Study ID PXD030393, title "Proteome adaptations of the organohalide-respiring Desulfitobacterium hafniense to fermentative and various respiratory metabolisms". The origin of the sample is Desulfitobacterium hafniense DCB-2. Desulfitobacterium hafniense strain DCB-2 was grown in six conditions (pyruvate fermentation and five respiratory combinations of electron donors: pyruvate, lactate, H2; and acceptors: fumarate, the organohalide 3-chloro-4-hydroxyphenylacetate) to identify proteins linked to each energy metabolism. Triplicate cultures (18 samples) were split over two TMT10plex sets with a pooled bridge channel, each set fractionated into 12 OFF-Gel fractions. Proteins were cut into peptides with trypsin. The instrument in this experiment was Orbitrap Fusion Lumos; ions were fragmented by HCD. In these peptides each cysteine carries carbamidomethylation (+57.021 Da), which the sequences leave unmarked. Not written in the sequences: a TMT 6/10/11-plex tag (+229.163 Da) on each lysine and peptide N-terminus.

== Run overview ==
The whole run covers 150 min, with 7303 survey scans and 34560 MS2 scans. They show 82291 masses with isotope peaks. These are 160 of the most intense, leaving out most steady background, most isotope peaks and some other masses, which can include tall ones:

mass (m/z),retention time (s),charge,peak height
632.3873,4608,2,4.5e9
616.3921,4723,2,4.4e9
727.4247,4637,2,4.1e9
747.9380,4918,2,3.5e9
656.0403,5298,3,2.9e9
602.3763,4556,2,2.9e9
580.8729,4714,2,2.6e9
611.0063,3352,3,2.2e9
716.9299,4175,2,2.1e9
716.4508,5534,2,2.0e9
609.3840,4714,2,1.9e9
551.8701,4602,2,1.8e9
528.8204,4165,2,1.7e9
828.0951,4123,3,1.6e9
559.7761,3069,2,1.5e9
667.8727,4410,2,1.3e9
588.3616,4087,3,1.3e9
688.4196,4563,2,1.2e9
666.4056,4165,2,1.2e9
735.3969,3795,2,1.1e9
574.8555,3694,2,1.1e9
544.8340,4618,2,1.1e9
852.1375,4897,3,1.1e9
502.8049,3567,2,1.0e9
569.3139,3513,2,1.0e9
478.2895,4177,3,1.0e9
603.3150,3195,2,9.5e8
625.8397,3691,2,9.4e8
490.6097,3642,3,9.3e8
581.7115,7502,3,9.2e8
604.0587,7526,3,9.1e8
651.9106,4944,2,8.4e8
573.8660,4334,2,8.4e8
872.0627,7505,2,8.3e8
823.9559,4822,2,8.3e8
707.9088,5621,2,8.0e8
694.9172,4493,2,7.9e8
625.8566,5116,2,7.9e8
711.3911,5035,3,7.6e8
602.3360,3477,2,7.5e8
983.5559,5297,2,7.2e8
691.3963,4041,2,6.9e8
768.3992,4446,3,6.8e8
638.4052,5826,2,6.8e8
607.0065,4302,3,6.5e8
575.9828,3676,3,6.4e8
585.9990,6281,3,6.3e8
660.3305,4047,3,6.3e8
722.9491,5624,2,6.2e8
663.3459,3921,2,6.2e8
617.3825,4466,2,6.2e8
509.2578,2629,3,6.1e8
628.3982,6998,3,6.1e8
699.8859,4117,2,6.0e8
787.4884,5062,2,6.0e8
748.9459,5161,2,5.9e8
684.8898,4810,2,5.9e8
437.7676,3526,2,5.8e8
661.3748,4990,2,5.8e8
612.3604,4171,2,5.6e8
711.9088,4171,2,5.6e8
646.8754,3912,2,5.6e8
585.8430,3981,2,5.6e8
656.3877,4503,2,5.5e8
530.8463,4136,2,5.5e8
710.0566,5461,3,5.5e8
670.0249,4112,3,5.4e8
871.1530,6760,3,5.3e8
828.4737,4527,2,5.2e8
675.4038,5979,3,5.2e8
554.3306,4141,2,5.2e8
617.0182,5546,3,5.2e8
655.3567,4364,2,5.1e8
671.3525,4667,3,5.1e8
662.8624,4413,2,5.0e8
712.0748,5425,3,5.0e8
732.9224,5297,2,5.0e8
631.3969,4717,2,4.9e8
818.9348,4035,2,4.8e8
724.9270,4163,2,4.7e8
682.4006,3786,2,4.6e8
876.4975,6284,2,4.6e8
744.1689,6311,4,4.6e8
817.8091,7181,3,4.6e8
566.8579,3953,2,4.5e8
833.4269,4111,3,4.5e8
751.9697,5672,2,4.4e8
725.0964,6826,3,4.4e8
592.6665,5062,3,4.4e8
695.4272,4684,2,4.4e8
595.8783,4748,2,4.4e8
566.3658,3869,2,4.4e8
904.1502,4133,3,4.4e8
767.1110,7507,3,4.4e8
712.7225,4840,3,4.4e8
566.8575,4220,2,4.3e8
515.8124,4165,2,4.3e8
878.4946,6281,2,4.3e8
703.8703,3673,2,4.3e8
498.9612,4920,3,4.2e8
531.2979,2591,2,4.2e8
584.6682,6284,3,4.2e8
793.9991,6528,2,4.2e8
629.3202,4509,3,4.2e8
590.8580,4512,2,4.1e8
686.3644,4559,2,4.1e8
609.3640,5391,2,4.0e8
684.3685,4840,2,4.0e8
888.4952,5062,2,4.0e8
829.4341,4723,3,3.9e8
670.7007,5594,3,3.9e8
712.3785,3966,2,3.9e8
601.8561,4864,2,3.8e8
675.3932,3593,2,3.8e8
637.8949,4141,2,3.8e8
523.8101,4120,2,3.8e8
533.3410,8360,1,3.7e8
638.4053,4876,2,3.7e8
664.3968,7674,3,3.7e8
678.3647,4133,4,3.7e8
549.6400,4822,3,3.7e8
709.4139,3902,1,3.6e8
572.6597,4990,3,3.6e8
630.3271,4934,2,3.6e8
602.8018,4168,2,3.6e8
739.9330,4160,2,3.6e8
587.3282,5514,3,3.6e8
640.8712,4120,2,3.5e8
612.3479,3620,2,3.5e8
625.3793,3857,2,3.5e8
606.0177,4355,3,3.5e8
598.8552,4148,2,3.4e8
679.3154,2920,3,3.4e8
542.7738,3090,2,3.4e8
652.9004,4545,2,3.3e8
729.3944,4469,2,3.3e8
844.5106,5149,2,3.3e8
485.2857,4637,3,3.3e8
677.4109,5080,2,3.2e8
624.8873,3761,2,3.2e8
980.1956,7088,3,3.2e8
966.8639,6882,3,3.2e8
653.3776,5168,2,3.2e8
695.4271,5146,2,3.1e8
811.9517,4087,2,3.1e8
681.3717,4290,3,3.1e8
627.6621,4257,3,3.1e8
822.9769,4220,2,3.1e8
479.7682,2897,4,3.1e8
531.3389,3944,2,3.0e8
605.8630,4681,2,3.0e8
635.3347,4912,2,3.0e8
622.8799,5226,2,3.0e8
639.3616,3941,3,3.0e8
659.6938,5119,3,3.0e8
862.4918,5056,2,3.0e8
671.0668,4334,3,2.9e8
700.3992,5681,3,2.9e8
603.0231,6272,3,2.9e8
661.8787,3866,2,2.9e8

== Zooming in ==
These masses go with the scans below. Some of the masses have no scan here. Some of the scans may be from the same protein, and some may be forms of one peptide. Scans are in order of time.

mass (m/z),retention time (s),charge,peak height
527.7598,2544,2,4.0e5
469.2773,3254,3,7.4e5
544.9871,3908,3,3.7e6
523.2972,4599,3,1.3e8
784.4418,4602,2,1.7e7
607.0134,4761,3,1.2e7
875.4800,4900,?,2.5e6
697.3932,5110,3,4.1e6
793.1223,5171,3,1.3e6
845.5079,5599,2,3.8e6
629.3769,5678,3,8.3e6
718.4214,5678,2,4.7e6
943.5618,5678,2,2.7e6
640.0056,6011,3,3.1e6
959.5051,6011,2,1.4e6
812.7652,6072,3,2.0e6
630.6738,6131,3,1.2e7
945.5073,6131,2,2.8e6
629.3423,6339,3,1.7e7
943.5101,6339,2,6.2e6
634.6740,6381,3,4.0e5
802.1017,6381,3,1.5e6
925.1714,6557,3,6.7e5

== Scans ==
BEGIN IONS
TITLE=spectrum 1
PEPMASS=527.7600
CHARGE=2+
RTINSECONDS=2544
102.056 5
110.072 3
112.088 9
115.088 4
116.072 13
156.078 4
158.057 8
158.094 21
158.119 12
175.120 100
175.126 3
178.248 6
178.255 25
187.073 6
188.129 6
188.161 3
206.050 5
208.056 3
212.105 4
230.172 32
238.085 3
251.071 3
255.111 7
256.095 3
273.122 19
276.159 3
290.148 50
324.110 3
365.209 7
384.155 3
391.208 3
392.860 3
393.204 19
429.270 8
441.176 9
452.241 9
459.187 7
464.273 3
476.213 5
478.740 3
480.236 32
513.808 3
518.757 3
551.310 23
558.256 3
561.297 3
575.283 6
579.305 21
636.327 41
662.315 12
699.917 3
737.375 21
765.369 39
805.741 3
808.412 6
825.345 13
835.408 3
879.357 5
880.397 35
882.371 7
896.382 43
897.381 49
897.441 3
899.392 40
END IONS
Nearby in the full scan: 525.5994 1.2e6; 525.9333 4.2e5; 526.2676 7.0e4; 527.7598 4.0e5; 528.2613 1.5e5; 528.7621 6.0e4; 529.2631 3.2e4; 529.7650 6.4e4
Ion assignments: y1 at 175.120; y2 at 290.148; y4 at 476.213; y5 at 575.283; y6 at 662.315; b1 at 393.204; b2 at 480.236; b3 at 579.305; b4 at 636.327; b5 at 765.369; b6 at 880.397; y1-NH3 at 158.094; y2-NH3 at 273.122; y4-NH3 at 459.187; y5-NH3 at 558.256; b3-H2O at 561.297; a1 at 365.209; a2 at 452.241; a3 at 551.310; a5 at 737.375; precursor-H2O(2+) at 518.757; int GE at 187.073; immonium E at 102.056; immonium R-NH3 at 112.088; whole tag at 230.172
Match: M(diox)SVGEDR (0.90)
Source protein: Tyrosine--tRNA ligase (tyrS, B8G0N6)

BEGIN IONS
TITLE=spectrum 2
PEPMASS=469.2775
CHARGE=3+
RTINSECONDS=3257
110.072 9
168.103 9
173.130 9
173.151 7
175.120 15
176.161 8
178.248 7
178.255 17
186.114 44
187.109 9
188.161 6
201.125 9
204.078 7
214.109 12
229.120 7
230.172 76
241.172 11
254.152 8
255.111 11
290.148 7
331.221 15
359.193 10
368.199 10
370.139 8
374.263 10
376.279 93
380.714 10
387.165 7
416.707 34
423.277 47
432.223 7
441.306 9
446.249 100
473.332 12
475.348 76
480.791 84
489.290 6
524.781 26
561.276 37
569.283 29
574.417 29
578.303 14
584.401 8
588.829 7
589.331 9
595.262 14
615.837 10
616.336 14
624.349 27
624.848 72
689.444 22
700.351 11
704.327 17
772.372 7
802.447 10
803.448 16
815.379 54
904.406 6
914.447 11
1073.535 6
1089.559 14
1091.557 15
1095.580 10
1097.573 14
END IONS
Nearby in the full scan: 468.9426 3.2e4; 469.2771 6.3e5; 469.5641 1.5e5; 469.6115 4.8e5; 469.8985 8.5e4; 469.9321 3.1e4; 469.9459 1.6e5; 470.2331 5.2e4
Ion assignments: y1 at 376.279; y2 at 475.348; y3 at 574.417; y4 at 689.444; y5(2+) at 423.277; y6(2+) at 480.791; b1 at 331.221; b2 at 446.249; b3 at 561.276; b4(2+) at 359.193; b5(2+) at 416.707; b4-NH3 at 700.351; b5-NH3 at 815.379; b6-NH3 at 914.447; int DDR at 387.165; whole tag at 230.172
Match: TDDRDVVK (0.99)
Source protein: Tyrosine--tRNA ligase (tyrS, B8G0N6)

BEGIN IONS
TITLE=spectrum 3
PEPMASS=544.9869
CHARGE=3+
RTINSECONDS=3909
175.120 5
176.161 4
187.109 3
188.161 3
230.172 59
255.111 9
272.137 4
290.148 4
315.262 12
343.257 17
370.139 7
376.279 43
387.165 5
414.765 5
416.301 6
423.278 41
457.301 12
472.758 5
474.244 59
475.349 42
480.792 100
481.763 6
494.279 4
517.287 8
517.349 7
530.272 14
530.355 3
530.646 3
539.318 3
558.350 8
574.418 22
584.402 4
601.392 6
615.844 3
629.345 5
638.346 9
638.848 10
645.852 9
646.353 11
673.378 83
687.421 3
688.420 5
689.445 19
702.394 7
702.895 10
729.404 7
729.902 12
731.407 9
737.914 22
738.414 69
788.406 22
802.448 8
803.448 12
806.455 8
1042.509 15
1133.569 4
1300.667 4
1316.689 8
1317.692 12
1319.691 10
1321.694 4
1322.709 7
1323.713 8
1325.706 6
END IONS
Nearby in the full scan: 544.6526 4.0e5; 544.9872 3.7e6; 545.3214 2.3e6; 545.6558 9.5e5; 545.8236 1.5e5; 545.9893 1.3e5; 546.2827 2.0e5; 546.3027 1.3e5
Against scan 2, the neutral mass is about 227.13 Da heavier. The peaks in common include scan 2's y1, y2, y3, y4, y5(2+) and y6(2+). Shifted by that mass, divided by the ion's charge: that scan's b1 to 558.350 (b3 here), b2 to 673.378 (b4 here), b3 to 788.406 (b5 here), b4(2+) to 472.758 (b6(2+) here), b5(2+) to 530.272 (b7(2+) here).
Ion assignments: y1 at 376.279; y2 at 475.349; y3 at 574.418; y4 at 689.445; y5(2+) at 423.278; y6(2+) at 480.792; y9(2+) at 645.852; b1 at 343.257; b2 at 457.301; b3 at 558.350; b4 at 673.378; b5 at 788.406; b6(2+) at 472.758; b7(2+) at 530.272; b9(2+) at 629.345; y5-NH3(2+) at 414.765; b7-NH3 at 1042.509; a1 at 315.262; a3 at 530.355; int DR at 272.137; int DDR at 387.165; whole tag at 230.172; y9(2+) M+1 at 646.353
Match: INTDDRDVVK (0.99)
Source protein: Tyrosine--tRNA ligase (tyrS, B8G0N6)

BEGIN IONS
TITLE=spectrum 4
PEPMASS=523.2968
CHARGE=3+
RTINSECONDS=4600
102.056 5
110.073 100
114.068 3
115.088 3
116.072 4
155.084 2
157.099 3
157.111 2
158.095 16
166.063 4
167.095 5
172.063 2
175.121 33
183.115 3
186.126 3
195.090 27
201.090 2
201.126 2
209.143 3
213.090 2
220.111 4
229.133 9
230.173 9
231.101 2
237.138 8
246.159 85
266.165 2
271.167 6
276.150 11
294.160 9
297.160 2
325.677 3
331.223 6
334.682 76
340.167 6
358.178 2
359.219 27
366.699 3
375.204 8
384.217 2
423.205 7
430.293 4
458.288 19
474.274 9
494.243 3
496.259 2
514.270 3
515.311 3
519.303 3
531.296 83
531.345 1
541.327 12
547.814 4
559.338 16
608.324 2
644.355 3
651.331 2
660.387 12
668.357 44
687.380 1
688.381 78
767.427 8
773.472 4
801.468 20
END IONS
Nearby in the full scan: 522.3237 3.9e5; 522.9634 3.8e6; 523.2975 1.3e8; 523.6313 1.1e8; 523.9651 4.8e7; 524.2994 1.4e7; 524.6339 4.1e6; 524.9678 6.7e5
Ion assignments: y1 at 175.121; y2 at 246.159; y3 at 375.204; y4 at 474.274; y5 at 531.296; y6 at 668.357; y6(2+) at 334.682; y7 at 767.427; y7(2+) at 384.217; b1 at 359.219; b2 at 458.288; b3 at 559.338; b4 at 688.381; b5 at 801.468; b7(2+) at 519.303; b8(2+) at 547.814; y1-H2O at 157.111; y1-NH3 at 158.095; y2-NH3 at 229.133; y3-NH3 at 358.178; y5-NH3 at 514.270; y6-NH3 at 651.331; y6-H2O(2+) at 325.677; b3-H2O at 541.327; a1 at 331.223; a2 at 430.293; a3 at 531.345; a4 at 660.387; a5 at 773.472; int GV at 157.099; int HG-CO at 167.095; int VT-H2O at 183.115; int HG at 195.090; int EA at 201.090; int VT at 201.126; int VH-CO at 209.143; int TE-H2O at 213.090; int TE at 231.101; int VH at 237.138; int VHG at 294.160; int HGVE at 423.205; immonium E at 102.056; immonium H at 110.073; whole tag at 230.173
Match: EVTELVHGVEAR (0.99)
Source protein: Tyrosine--tRNA ligase (tyrS, B8G0N6)

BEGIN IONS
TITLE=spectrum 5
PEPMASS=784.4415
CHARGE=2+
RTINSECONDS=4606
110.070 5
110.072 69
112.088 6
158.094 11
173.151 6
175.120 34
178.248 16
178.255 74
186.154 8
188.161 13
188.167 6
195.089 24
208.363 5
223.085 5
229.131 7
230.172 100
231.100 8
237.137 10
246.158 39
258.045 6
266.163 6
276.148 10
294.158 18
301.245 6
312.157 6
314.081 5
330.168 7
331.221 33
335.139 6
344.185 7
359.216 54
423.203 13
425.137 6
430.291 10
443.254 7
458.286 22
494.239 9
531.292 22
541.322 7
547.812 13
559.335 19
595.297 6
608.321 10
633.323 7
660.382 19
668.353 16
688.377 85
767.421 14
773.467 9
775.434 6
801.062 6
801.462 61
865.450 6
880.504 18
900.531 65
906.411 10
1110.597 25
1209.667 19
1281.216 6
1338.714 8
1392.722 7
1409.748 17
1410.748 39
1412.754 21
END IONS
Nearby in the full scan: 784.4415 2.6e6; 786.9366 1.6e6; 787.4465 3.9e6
Same neutral mass as scan 4, at another charge and at about the same time. The peaks in common include scan 4's b4, b5, b8(2+), y1, y2, y5, y6 and y7.
Ion assignments: y1 at 175.120; y2 at 246.158; y5 at 531.292; y6 at 668.353; y7 at 767.421; y8 at 880.504; y10 at 1110.597; y11 at 1209.667; b1 at 359.216; b2 at 458.286; b3 at 559.335; b4 at 688.377; b5 at 801.462; b6 at 900.531; b8(2+) at 547.812; y1-NH3 at 158.094; y2-NH3 at 229.131; b3-H2O at 541.322; a1 at 331.221; a2 at 430.291; a4 at 660.382; a5 at 773.467; precursor-H2O(2+) at 775.434; int HG at 195.089; int TE at 231.100; int VH at 237.137; int VHG at 294.158; int VTE-H2O at 312.157; int VTE at 330.168; int TEL at 344.185; int HGVE at 423.203; int VTEL at 443.254; immonium H at 110.072; immonium R-NH3 at 112.088; whole tag at 230.172
Match: EVTELVHGVEAR (0.99)
Source protein: Tyrosine--tRNA ligase (tyrS, B8G0N6)

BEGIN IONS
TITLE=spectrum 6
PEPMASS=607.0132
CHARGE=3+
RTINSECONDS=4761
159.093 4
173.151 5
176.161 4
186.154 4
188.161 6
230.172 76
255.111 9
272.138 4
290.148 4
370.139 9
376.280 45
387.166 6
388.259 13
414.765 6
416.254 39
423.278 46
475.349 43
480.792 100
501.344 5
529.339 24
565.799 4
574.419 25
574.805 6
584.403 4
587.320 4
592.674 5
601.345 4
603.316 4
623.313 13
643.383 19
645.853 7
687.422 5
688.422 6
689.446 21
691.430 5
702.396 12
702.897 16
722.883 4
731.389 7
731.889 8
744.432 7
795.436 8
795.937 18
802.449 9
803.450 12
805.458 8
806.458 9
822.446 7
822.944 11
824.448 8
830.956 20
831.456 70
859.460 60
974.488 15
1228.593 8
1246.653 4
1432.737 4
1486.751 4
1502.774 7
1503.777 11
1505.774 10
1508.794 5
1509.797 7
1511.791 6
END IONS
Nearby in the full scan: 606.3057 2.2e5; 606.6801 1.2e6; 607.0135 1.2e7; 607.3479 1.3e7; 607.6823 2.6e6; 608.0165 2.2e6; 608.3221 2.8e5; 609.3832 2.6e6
Against scan 3, the neutral mass is about 186.08 Da heavier. Recurring here: scan 3's y1, y2, y3, y4, y5(2+), y6(2+) and y9(2+). Moved by the same mass: scan 3's b1 to 529.339 (b2 here), b2 to 643.383 (b3 here), b3 to 744.432 (b4 here), b4 to 859.460 (b5 here), b5 to 974.488 (b6 here).
Ion assignments: y1 at 376.280; y2 at 475.349; y3 at 574.419; y4 at 689.446; y5(2+) at 423.278; y6(2+) at 480.792; y9(2+) at 645.853; y10(2+) at 702.396; b1 at 416.254; b2 at 529.339; b3 at 643.383; b4 at 744.432; b5 at 859.460; b6 at 974.488; b7(2+) at 565.799; b8(2+) at 623.313; y5-NH3(2+) at 414.765; b8-NH3 at 1228.593; a1 at 388.259; a2 at 501.344; precursor-NH3(3+) at 601.345; int DR at 272.138; int DDR at 387.166; immonium W at 159.093; whole tag at 230.172; y10(2+) M+1 at 702.897
Match: WINTDDRDVVK (0.99)
Source protein: Tyrosine--tRNA ligase (tyrS, B8G0N6)

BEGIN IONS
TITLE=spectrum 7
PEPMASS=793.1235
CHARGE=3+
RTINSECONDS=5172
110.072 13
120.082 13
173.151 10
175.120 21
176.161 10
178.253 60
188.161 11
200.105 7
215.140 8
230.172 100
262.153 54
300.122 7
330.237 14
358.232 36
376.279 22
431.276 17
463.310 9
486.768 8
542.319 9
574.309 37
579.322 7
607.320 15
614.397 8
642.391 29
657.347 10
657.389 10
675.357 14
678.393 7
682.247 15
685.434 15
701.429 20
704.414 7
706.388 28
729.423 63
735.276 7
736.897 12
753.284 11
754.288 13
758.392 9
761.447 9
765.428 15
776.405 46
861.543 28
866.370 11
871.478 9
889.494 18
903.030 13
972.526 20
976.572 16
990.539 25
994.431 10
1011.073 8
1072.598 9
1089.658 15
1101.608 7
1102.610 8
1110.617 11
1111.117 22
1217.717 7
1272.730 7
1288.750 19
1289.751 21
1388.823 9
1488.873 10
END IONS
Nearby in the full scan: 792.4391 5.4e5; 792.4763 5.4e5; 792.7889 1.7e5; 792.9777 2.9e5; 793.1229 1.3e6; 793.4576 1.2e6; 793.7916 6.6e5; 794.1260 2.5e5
Ion assignments: y1 at 175.120; y2 at 262.153; y5 at 861.543; y5(2+) at 431.276; y6 at 976.572; y7 at 1089.658; y8 at 1217.717; y9 at 1288.750; y11 at 1488.873; b1 at 358.232; b3 at 574.309; b4 at 675.357; b5 at 776.405; b6 at 889.494; b7 at 990.539; b4-H2O at 657.347; b5-H2O at 758.392; b6-H2O at 871.478; b7-H2O at 972.526; a1 at 330.237; whole tag at 230.172; y9 M+1 at 1289.751
Match: QTDTTLTVAQLDKIESR (0.99)
Source protein: Tyrosine--tRNA ligase (tyrS, B8G0N6)

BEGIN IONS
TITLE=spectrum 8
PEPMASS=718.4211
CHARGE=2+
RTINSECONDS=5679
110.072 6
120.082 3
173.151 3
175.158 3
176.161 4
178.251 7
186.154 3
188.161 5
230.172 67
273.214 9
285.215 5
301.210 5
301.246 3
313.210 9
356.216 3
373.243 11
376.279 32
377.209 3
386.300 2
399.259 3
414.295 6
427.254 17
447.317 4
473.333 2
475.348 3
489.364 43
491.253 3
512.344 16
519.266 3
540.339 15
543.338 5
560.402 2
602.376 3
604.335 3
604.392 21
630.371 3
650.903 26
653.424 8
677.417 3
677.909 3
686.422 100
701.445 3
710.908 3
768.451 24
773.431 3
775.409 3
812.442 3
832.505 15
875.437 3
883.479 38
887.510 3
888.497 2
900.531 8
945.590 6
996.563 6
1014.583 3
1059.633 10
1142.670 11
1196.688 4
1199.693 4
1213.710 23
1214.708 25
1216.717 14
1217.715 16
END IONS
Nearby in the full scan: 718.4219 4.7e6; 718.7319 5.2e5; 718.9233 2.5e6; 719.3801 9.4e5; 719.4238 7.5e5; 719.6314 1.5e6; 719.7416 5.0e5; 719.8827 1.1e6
Ion assignments: y1 at 376.279; y2 at 489.364; y3 at 604.392; y5 at 832.505; y6 at 945.590; y7 at 1059.633; b1 at 377.209; b2 at 491.253; b3 at 604.335; b2-CH4SO at 427.254; b3-CH4SO at 540.339; b4-CH4SO at 653.424; b5-CH4SO at 768.451; b6-CH4SO at 883.479; b7-CH4SO at 996.563; precursor-CH4SO(2+) at 686.422; whole tag at 230.172
Match: M(ox)NILDDLK (0.99)
Source protein: Tyrosine--tRNA ligase (tyrS, B8G0N6)

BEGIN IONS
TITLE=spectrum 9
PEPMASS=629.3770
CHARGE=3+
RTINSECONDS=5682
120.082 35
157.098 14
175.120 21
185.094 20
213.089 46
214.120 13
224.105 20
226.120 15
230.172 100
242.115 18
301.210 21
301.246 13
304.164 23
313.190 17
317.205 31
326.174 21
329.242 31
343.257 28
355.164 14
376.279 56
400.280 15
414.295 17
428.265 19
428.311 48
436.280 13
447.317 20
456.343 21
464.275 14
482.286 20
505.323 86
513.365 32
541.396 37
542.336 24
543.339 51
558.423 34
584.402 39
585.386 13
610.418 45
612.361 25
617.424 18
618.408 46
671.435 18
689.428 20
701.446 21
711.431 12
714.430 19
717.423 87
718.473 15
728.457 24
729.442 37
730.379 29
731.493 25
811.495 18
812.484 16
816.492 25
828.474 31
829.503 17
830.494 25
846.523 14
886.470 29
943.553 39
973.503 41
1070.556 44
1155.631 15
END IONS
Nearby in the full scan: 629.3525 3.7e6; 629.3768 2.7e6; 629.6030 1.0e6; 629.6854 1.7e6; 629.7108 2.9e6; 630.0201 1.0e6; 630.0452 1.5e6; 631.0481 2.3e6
Ion assignments: y1 at 376.279; y2 at 505.323; y3 at 618.408; y4 at 731.493; y5 at 846.523; b1 at 343.257; b2 at 400.280; b3 at 513.365; b4 at 584.402; b5 at 671.435; b6 at 728.457; b7 at 829.503; b8 at 943.553; b10 at 1155.631; b7-H2O at 811.495; int PDL at 326.174; whole tag at 230.172
Match: LGLASGTNPDLIEK (0.99)
Source protein: Endonuclease III (nth, B8G019)

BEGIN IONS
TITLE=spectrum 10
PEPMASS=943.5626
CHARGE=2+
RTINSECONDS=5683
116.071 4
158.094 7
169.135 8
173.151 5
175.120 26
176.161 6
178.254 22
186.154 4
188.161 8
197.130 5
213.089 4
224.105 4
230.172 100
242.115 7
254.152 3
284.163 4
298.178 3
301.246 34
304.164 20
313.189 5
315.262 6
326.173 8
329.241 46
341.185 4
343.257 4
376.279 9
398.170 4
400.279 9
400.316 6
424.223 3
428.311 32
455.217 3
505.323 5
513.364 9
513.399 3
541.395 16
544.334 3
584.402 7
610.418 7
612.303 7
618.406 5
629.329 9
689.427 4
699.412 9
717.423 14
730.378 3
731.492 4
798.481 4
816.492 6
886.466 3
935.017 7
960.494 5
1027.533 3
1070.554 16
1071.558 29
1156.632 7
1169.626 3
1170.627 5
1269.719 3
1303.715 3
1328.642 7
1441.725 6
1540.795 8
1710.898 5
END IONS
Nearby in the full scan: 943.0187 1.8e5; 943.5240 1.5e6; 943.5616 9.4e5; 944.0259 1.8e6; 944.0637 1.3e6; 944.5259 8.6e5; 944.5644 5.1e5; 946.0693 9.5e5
The same neutral mass as scan 9, in a different charge state and at about the same time. Recurring here: scan 9's b1, b2, b3, b4, y1, y2, y3 and y4.
Ion assignments: y1 at 376.279; y2 at 505.323; y3 at 618.406; y4 at 731.492; b1 at 343.257; b2 at 400.279; b3 at 513.364; b4 at 584.402; a1 at 315.262; whole tag at 230.172
Match: LGLASGTNPDLIEK (0.90)
Source protein: Endonuclease III (nth, B8G019)

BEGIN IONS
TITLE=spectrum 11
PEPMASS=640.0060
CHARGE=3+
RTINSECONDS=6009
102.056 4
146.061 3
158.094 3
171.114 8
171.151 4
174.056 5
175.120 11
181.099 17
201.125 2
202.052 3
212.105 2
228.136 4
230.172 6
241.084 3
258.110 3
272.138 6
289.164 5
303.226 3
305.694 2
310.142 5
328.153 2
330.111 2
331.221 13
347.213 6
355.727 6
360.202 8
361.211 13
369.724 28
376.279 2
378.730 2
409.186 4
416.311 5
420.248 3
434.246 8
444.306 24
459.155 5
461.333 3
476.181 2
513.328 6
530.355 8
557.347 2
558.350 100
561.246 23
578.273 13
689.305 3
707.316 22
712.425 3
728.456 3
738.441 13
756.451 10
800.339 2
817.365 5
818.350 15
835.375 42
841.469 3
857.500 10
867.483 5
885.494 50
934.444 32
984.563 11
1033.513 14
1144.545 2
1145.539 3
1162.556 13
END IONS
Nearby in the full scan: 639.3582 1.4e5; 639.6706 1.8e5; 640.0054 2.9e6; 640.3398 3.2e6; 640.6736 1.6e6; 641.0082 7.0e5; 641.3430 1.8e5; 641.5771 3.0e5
Ion assignments: y1 at 175.120; y2 at 289.164; y3 at 360.202; y4 at 578.273; y5 at 707.316; y6 at 835.375; y7 at 934.444; y8 at 1033.513; y9 at 1162.556; b1 at 331.221; b2 at 444.306; b3 at 558.350; b5 at 756.451; b6 at 885.494; b7 at 984.563; y1-NH3 at 158.094; y2-NH3 at 272.138; y4-NH3 at 561.246; y5-H2O at 689.305; y6-H2O at 817.365; y6-NH3 at 818.350; y6-H2O(2+) at 409.186; y9-H2O at 1144.545; y9-NH3 at 1145.539; b5-H2O at 738.441; b6-H2O at 867.483; a1 at 303.226; a2 at 416.311; a3 at 530.355; a5 at 728.456; a6 at 857.500; int NP at 212.105; int LN at 228.136; int QE at 258.110; int PTE-H2O at 310.142; int PTE at 328.153; int QEW(diox) at 476.181; immonium E at 102.056; whole tag at 230.172
Match: TLNPTEVVQEW(diox)ANR (0.90)
Source protein: Tyrosine--tRNA ligase (tyrS, B8G0N6)

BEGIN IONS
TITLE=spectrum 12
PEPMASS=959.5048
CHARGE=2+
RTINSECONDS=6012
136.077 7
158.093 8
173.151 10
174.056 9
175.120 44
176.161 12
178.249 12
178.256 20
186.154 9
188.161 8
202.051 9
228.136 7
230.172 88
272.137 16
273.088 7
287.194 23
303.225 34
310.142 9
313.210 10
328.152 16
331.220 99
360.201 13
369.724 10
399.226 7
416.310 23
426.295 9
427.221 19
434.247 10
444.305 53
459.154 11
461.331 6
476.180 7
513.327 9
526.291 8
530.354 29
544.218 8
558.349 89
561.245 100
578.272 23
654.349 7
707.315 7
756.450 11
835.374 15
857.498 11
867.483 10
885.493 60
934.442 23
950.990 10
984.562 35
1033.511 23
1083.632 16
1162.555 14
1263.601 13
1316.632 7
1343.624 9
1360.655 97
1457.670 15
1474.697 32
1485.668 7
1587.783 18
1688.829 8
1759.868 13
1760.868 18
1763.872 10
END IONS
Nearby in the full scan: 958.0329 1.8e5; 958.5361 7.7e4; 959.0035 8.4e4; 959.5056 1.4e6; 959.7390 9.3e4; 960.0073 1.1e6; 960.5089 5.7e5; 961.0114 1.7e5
The same neutral mass as scan 11, in a different charge state and at about the same time. The peaks in common include scan 11's y1, y3, y4, y5, y6, y7, y8 and y9.
Ion assignments: y1 at 175.120; y3 at 360.201; y4 at 578.272; y5 at 707.315; y6 at 835.374; y7 at 934.442; y8 at 1033.511; y9 at 1162.555; y10 at 1263.601; y11 at 1360.655; y12 at 1474.697; y13 at 1587.783; b1 at 331.220; b2 at 444.305; b3 at 558.349; b5 at 756.450; b6 at 885.493; b7 at 984.562; b8 at 1083.632; y1-NH3 at 158.093; y2-NH3 at 272.137; y4-NH3 at 561.245; y11-NH3 at 1343.624; y12-NH3 at 1457.670; b2-H2O at 426.295; b6-H2O at 867.483; a1 at 303.225; a2 at 416.310; a3 at 530.354; a6 at 857.498; precursor-NH3(2+) at 950.990; int LN at 228.136; int PTE-H2O at 310.142; int PTE at 328.152; int PTEV at 427.221; int QEW(diox) at 476.180; int PTEVV at 526.291; int PTEVVQ at 654.349; whole tag at 230.172
Match: TLNPTEVVQEW(diox)ANR (0.90)
Source protein: Tyrosine--tRNA ligase (tyrS, B8G0N6)

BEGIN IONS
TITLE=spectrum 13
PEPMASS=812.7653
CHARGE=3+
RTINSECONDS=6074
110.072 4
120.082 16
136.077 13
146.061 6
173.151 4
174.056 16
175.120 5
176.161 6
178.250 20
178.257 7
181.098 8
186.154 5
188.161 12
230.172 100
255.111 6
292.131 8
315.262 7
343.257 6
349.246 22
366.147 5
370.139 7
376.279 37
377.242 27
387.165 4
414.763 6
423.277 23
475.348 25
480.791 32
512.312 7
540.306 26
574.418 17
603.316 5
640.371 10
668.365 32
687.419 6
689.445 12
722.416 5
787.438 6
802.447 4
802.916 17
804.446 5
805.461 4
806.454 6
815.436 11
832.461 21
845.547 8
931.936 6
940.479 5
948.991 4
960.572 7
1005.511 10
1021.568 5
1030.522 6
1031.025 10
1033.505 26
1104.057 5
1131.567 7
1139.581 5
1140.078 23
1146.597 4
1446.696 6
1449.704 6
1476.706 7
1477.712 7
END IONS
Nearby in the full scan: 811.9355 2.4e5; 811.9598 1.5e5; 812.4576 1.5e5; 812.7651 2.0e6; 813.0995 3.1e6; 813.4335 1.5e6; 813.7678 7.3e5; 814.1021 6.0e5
Relative to scan 6, the neutral mass is about 617.26 Da heavier. Shared peaks include that scan's y1, y2, y3, y4, y5(2+) and y6(2+). Moved by the same mass, divided by the ion's charge: that scan's b1 to 1033.505 (b5 here), b2 to 1146.597 (b6 here), b5 to 1476.706 (b9 here), b8(2+) to 931.936 (b12(2+) here).
Ion assignments: y1 at 376.279; y2 at 475.348; y3 at 574.418; y4 at 689.445; y5 at 845.547; y5(2+) at 423.277; y6 at 960.572; y6(2+) at 480.791; y13(2+) at 948.991; y14(2+) at 1030.522; b1 at 377.242; b2 at 540.306; b3 at 668.365; b4 at 815.436; b5 at 1033.505; b6 at 1146.597; b9 at 1476.706; b12(2+) at 931.936; y5-NH3(2+) at 414.763; y11-NH3(2+) at 802.916; y13-NH3(2+) at 940.479; a1 at 349.246; a2 at 512.312; a3 at 640.371; a4 at 787.438; a5 at 1005.511; int YQ at 292.131; int FW(diox) at 366.147; int DDR at 387.165; immonium F at 120.082; immonium Y at 136.077; whole tag at 230.172; y14(2+) M+1 at 1031.025; b9 M+1 at 1477.712
Match: FYQFW(diox)INTDDRDVVK (0.90)
Source protein: Tyrosine--tRNA ligase (tyrS, B8G0N6)

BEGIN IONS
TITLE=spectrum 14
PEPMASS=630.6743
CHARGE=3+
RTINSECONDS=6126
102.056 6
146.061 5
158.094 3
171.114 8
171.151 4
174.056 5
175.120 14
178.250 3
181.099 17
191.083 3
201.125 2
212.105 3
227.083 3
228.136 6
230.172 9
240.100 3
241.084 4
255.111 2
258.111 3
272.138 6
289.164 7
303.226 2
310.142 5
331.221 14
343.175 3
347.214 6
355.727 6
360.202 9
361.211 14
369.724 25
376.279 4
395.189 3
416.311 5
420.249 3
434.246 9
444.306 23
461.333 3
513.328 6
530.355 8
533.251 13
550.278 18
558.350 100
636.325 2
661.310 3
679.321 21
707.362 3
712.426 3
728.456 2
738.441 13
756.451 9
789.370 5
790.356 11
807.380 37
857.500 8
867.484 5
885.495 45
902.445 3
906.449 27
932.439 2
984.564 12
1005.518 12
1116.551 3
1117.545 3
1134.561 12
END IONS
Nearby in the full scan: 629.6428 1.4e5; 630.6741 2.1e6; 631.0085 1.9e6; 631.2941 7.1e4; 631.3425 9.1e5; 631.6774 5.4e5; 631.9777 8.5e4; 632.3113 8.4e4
Relative to scan 12, this peptide measures about 27.99 Da lighter. The peaks in common include scan 12's b1, b2, b3, b5, b6, b7, y1 and y3. Moved by the same mass: that scan's y4 to 550.278, y5 to 679.321, y6 to 807.380, y7 to 906.449, y8 to 1005.518.
Ion assignments: y1 at 175.120; y2 at 289.164; y3 at 360.202; y4 at 550.278; y5 at 679.321; y6 at 807.380; y7 at 906.449; y8 at 1005.518; y9 at 1134.561; b1 at 331.221; b2 at 444.306; b3 at 558.350; b5 at 756.451; b6 at 885.495; b7 at 984.564; y1-NH3 at 158.094; y2-NH3 at 272.138; y3-NH3 at 343.175; y4-NH3 at 533.251; y5-H2O at 661.310; y6-H2O at 789.370; y6-NH3 at 790.356; y6-H2O(2+) at 395.189; y9-H2O at 1116.551; y9-NH3 at 1117.545; b5-H2O at 738.441; b6-H2O at 867.484; a1 at 303.226; a2 at 416.311; a3 at 530.355; a5 at 728.456; a6 at 857.500; int NP at 212.105; int LN at 228.136; int QE-H2O at 240.100; int QE at 258.111; immonium E at 102.056; whole tag at 230.172
Match: TLNPTEVVQEW(kyn)ANR (0.90)
Source protein: Tyrosine--tRNA ligase (tyrS, B8G0N6)

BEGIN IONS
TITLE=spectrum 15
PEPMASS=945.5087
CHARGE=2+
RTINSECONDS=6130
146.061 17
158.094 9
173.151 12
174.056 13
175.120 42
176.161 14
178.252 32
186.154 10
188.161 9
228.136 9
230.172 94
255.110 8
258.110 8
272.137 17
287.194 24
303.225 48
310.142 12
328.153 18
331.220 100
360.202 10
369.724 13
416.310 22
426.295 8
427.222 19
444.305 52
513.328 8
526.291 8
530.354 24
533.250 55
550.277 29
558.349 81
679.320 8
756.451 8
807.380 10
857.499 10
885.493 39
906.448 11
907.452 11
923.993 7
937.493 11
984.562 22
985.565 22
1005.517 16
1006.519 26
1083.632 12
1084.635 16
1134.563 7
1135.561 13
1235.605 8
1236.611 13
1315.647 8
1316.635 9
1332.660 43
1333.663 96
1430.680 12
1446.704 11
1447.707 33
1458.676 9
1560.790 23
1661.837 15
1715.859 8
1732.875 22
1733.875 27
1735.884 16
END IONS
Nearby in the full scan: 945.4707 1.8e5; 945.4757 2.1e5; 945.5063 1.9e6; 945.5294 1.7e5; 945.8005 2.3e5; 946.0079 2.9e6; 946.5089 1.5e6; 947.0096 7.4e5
Same neutral mass as scan 14, in a different charge state and at about the same time. The peaks in common include that scan's y1, y3, y4, y5, y6, y7, y8 and y9.
Ion assignments: y1 at 175.120; y3 at 360.202; y4 at 550.277; y5 at 679.320; y6 at 807.380; y7 at 906.448; y8 at 1005.517; y9 at 1134.563; y10 at 1235.605; y11 at 1332.660; y12 at 1446.704; b1 at 331.220; b2 at 444.305; b3 at 558.349; b5 at 756.451; b6 at 885.493; b7 at 984.562; b8 at 1083.632; y1-NH3 at 158.094; y2-NH3 at 272.137; y4-NH3 at 533.250; y11-NH3 at 1315.647; b2-H2O at 426.295; a1 at 303.225; a2 at 416.310; a3 at 530.354; a6 at 857.499; int LN at 228.136; int QE at 258.110; int PTE-H2O at 310.142; int PTE at 328.153; int PTEV at 427.222; int PTEVV at 526.291; whole tag at 230.172; y7 M+1 at 907.452; b7 M+1 at 985.565; b8 M+1 at 1084.635
Match: TLNPTEVVQEW(kyn)ANR (0.90)
Source protein: Tyrosine--tRNA ligase (tyrS, B8G0N6)

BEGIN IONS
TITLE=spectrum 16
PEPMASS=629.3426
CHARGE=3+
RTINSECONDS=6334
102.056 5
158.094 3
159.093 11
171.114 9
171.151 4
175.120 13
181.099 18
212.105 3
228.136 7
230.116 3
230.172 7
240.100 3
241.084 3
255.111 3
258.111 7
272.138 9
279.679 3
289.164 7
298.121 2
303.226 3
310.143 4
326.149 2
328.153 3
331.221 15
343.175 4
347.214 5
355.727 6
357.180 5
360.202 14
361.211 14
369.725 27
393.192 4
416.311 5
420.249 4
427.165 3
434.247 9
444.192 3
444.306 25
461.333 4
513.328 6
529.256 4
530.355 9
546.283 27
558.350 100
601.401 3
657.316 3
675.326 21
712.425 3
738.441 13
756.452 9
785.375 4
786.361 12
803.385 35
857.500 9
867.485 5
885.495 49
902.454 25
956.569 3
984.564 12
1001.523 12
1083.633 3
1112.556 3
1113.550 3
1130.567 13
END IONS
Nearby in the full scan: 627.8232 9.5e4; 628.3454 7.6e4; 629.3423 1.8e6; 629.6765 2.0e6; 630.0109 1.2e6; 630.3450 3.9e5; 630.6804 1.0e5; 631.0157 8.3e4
Compared with scan 14, this peptide measures about 4.00 Da lighter. Shared peaks include that scan's b2, b3, b5, b6, b7, y1, y2 and y3. Shifted by that mass: that scan's y4 to 546.283, y5 to 675.326, y6 to 803.385, y7 to 902.454, y8 to 1001.523.
Ion assignments: y1 at 175.120; y2 at 289.164; y3 at 360.202; y4 at 546.283; y5 at 675.326; y6 at 803.385; y7 at 902.454; y8 at 1001.523; y9 at 1130.567; b1 at 331.221; b2 at 444.306; b3 at 558.350; b5 at 756.452; b6 at 885.495; b7 at 984.564; b8 at 1083.633; y1-NH3 at 158.094; y2-NH3 at 272.138; y3-NH3 at 343.175; y4-NH3 at 529.256; y5-H2O at 657.316; y6-H2O at 785.375; y6-NH3 at 786.361; y6-H2O(2+) at 393.192; y9-H2O at 1112.556; y9-NH3 at 1113.550; b5-H2O at 738.441; b6-H2O at 867.485; a1 at 303.226; a2 at 416.311; a3 at 530.355; a6 at 857.500; a7 at 956.569; int NP at 212.105; int LN at 228.136; int QE-CO at 230.116; int QE-H2O at 240.100; int QE at 258.111; int PTE-H2O at 310.143; int PTE at 328.153; int VQE at 357.180; int QEW at 444.192; immonium E at 102.056; immonium W at 159.093; whole tag at 230.172
Match: TLNPTEVVQEWANR (0.99)
Source protein: Tyrosine--tRNA ligase (tyrS, B8G0N6)

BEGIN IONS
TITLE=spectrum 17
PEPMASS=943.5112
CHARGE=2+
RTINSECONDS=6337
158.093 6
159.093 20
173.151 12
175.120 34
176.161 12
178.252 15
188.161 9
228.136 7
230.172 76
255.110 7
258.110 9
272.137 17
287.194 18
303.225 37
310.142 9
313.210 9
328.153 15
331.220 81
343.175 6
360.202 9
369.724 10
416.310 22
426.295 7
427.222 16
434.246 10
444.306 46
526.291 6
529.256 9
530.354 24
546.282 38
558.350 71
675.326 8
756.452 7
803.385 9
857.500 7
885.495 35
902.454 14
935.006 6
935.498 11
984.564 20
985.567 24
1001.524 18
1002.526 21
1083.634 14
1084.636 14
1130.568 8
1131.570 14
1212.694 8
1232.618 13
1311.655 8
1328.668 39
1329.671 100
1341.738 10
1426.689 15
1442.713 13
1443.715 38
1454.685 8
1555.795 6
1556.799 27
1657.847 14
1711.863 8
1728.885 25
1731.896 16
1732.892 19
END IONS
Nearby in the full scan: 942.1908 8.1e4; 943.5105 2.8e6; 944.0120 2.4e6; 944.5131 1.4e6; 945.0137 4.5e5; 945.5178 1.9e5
Same neutral mass as scan 16, in a different charge state and at about the same time. Recurring here: that scan's y1, y3, y4, y5, y6, y7, y8 and y9.
Ion assignments: y1 at 175.120; y3 at 360.202; y4 at 546.282; y5 at 675.326; y6 at 803.385; y7 at 902.454; y8 at 1001.524; y9 at 1130.568; y11 at 1328.668; y12 at 1442.713; y13 at 1555.795; b1 at 331.220; b2 at 444.306; b3 at 558.350; b5 at 756.452; b6 at 885.495; b7 at 984.564; b8 at 1083.634; y1-NH3 at 158.093; y2-NH3 at 272.137; y3-NH3 at 343.175; y4-NH3 at 529.256; b2-H2O at 426.295; a1 at 303.225; a2 at 416.310; a3 at 530.354; a6 at 857.500; int LN at 228.136; int QE at 258.110; int PTE-H2O at 310.142; int PTE at 328.153; int PTEV at 427.222; int PTEVV at 526.291; immonium W at 159.093; whole tag at 230.172; b7 M+1 at 985.567; y8 M+1 at 1002.526; b8 M+1 at 1084.636
Match: TLNPTEVVQEWANR (0.99)
Source protein: Tyrosine--tRNA ligase (tyrS, B8G0N6)

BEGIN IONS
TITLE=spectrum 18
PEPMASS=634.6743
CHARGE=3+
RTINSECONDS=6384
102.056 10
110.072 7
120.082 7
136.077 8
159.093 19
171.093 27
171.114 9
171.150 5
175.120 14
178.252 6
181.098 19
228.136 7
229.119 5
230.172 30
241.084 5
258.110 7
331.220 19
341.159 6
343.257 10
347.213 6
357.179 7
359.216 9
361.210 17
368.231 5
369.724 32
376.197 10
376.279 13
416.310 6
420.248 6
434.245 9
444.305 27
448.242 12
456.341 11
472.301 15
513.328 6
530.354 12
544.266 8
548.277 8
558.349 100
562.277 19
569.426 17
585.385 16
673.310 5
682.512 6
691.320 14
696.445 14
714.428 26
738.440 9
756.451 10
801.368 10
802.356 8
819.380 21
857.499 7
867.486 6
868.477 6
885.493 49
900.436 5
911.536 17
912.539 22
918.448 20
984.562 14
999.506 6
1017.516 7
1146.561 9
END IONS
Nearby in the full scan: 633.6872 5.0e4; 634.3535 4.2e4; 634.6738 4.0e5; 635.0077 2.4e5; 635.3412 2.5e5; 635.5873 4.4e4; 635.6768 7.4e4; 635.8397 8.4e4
Ion assignments: y1 at 175.120; y4 at 562.277; y5 at 691.320; y6 at 819.380; y7 at 918.448; y8 at 1017.516; y9 at 1146.561; b1 at 331.220; b2 at 444.305; b3 at 558.349; b5 at 756.451; b6 at 885.493; b7 at 984.562; y4-H2O at 544.266; y5-H2O at 673.310; y6-H2O at 801.368; y6-NH3 at 802.356; y7-H2O at 900.436; y8-H2O at 999.506; b5-H2O at 738.440; b6-H2O at 867.486; a2 at 416.310; a3 at 530.354; a6 at 857.499; int LN at 228.136; int EV at 229.119; int QE at 258.110; int VQE at 357.179; immonium E at 102.056; immonium W at 159.093; whole tag at 230.172
Match: TLNPTEVVQEW(ox)ANR (0.45)
Source protein: Tyrosine--tRNA ligase (tyrS, B8G0N6), if the peptide is right

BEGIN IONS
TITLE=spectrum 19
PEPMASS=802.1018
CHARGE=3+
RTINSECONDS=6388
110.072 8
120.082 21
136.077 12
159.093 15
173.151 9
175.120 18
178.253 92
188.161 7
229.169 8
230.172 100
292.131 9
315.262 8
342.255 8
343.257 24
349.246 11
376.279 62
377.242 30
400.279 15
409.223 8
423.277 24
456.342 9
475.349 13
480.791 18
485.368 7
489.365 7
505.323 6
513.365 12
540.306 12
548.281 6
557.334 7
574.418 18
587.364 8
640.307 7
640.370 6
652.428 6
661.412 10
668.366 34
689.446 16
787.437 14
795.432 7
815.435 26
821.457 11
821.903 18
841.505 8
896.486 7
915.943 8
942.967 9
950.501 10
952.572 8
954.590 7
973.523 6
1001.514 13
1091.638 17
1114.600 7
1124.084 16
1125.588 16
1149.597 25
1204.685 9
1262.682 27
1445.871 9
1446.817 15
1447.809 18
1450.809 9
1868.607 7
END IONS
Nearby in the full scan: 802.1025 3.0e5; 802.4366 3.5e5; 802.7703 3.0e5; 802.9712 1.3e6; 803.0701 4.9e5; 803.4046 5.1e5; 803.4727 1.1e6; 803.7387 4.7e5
Against scan 13, this peptide measures about 31.99 Da lighter. The peaks in common include that scan's b3, b4, y1, y2, y3, y4, y5(2+) and y6(2+). Moved by the same mass, divided by the ion's charge: scan 13's b5 to 1001.514, b6 to 1114.600, b12(2+) to 915.943.
Ion assignments: y1 at 376.279; y2 at 475.349; y3 at 574.418; y4 at 689.446; y5(2+) at 423.277; y6(2+) at 480.791; y11(2+) at 795.432; b1 at 377.242; b2 at 540.306; b3 at 668.366; b4 at 815.435; b5 at 1001.514; b6 at 1114.600; b12(2+) at 915.943; a1 at 349.246; a3 at 640.370; a4 at 787.437; a5 at 973.523; immonium F at 120.082; immonium Y at 136.077; immonium W at 159.093; whole tag at 230.172
Match: FYQFWINTDDRDVVK (0.99)
Source protein: Tyrosine--tRNA ligase (tyrS, B8G0N6)

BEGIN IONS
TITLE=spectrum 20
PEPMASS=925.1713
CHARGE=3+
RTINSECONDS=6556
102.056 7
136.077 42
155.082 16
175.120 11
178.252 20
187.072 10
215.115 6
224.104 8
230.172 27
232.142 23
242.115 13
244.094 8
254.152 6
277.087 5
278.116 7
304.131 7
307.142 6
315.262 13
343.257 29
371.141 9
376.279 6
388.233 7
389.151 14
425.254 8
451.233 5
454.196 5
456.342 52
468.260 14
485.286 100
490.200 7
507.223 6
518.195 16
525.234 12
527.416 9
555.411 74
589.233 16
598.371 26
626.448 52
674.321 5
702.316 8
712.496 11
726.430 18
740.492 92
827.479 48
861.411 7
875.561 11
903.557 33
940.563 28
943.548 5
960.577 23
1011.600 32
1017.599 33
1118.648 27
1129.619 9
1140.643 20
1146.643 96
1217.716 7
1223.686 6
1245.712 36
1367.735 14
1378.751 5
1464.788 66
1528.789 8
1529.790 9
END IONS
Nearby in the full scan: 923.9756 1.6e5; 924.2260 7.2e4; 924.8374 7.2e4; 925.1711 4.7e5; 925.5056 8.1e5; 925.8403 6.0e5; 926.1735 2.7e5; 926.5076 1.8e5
Ion assignments: y1 at 175.120; y2 at 232.142; y4 at 388.233; y5 at 485.286; y6 at 598.371; y7 at 726.430; y8 at 827.479; y9 at 940.563; y10 at 1011.600; y11 at 1140.643; y15 at 1528.789; b1 at 343.257; b2 at 456.342; b3 at 555.411; b4 at 626.448; b5 at 740.492; b6 at 903.557; b7 at 960.577; b8 at 1017.599; b9 at 1146.643; b10 at 1245.712; y2-NH3 at 215.115; y5-NH3 at 468.260; b7-NH3 at 943.548; b9-NH3 at 1129.619; a1 at 315.262; a3 at 527.416; a5 at 712.496; a6 at 875.561; a9 at 1118.648; a10 at 1217.716; int PG at 155.082; int GE at 187.072; int GGE at 244.094; int PGV at 254.152; int NY at 278.116; int P(ox)GSM at 389.151; int P(ox)GSME at 518.195; int P(ox)GSMEA at 589.233; immonium E at 102.056; immonium Y at 136.077; whole tag at 230.172; y15 M+1 at 1529.790
Match: ILVANYGGEVP(ox)GSMEALTQLPGVGR (0.65); or ILVANYGGEVPGSM(ox)EALTQLPGVGR (0.35)
Source protein: Endonuclease III (nth, B8G019)

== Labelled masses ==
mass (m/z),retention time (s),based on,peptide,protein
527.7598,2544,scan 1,M(diox)SVGEDR,tyrS
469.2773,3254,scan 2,TDDRDVVK,tyrS
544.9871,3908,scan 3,INTDDRDVVK,tyrS
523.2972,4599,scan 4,EVTELVHGVEAR,tyrS
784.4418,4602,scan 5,EVTELVHGVEAR,tyrS
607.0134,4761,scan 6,WINTDDRDVVK,tyrS
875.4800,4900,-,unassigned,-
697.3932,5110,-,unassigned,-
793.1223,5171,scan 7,QTDTTLTVAQLDKIESR,tyrS
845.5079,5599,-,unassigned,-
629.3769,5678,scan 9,LGLASGTNPDLIEK,nth
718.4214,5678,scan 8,M(ox)NILDDLK,tyrS
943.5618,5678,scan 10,LGLASGTNPDLIEK,nth
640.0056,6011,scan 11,TLNPTEVVQEW(diox)ANR,tyrS
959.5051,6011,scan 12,TLNPTEVVQEW(diox)ANR,tyrS
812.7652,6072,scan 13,FYQFW(diox)INTDDRDVVK,tyrS
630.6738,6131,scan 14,TLNPTEVVQEW(kyn)ANR,tyrS
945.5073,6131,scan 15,TLNPTEVVQEW(kyn)ANR,tyrS
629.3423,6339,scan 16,TLNPTEVVQEWANR,tyrS
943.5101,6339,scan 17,TLNPTEVVQEWANR,tyrS
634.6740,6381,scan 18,TLNPTEVVQEW(ox)ANR (only a guess),"tyrS, if the peptide is right"
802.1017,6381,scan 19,FYQFWINTDDRDVVK,tyrS
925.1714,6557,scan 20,ILVANYGGEVP(ox)GSMEALTQLPGVGR (site uncertain),nth

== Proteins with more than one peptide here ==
- Scans 1, 2, 3, 4, 5, 6, 7, 8, 11, 12, 13, 14, 15, 16, 17 and 19: 9 peptides of Tyrosine--tRNA ligase (tyrS, B8G0N6). These scans cover residues 1-8, 86-99, 208-214, 252-266, 302-313 and 387-403 of its 420 residues. Scan 18 may belong here too.
- Scans 9, 10 and 20: 2 peptides of Endonuclease III (nth, B8G019). These scans cover residues 93-117 and 146-159 of its 208 residues.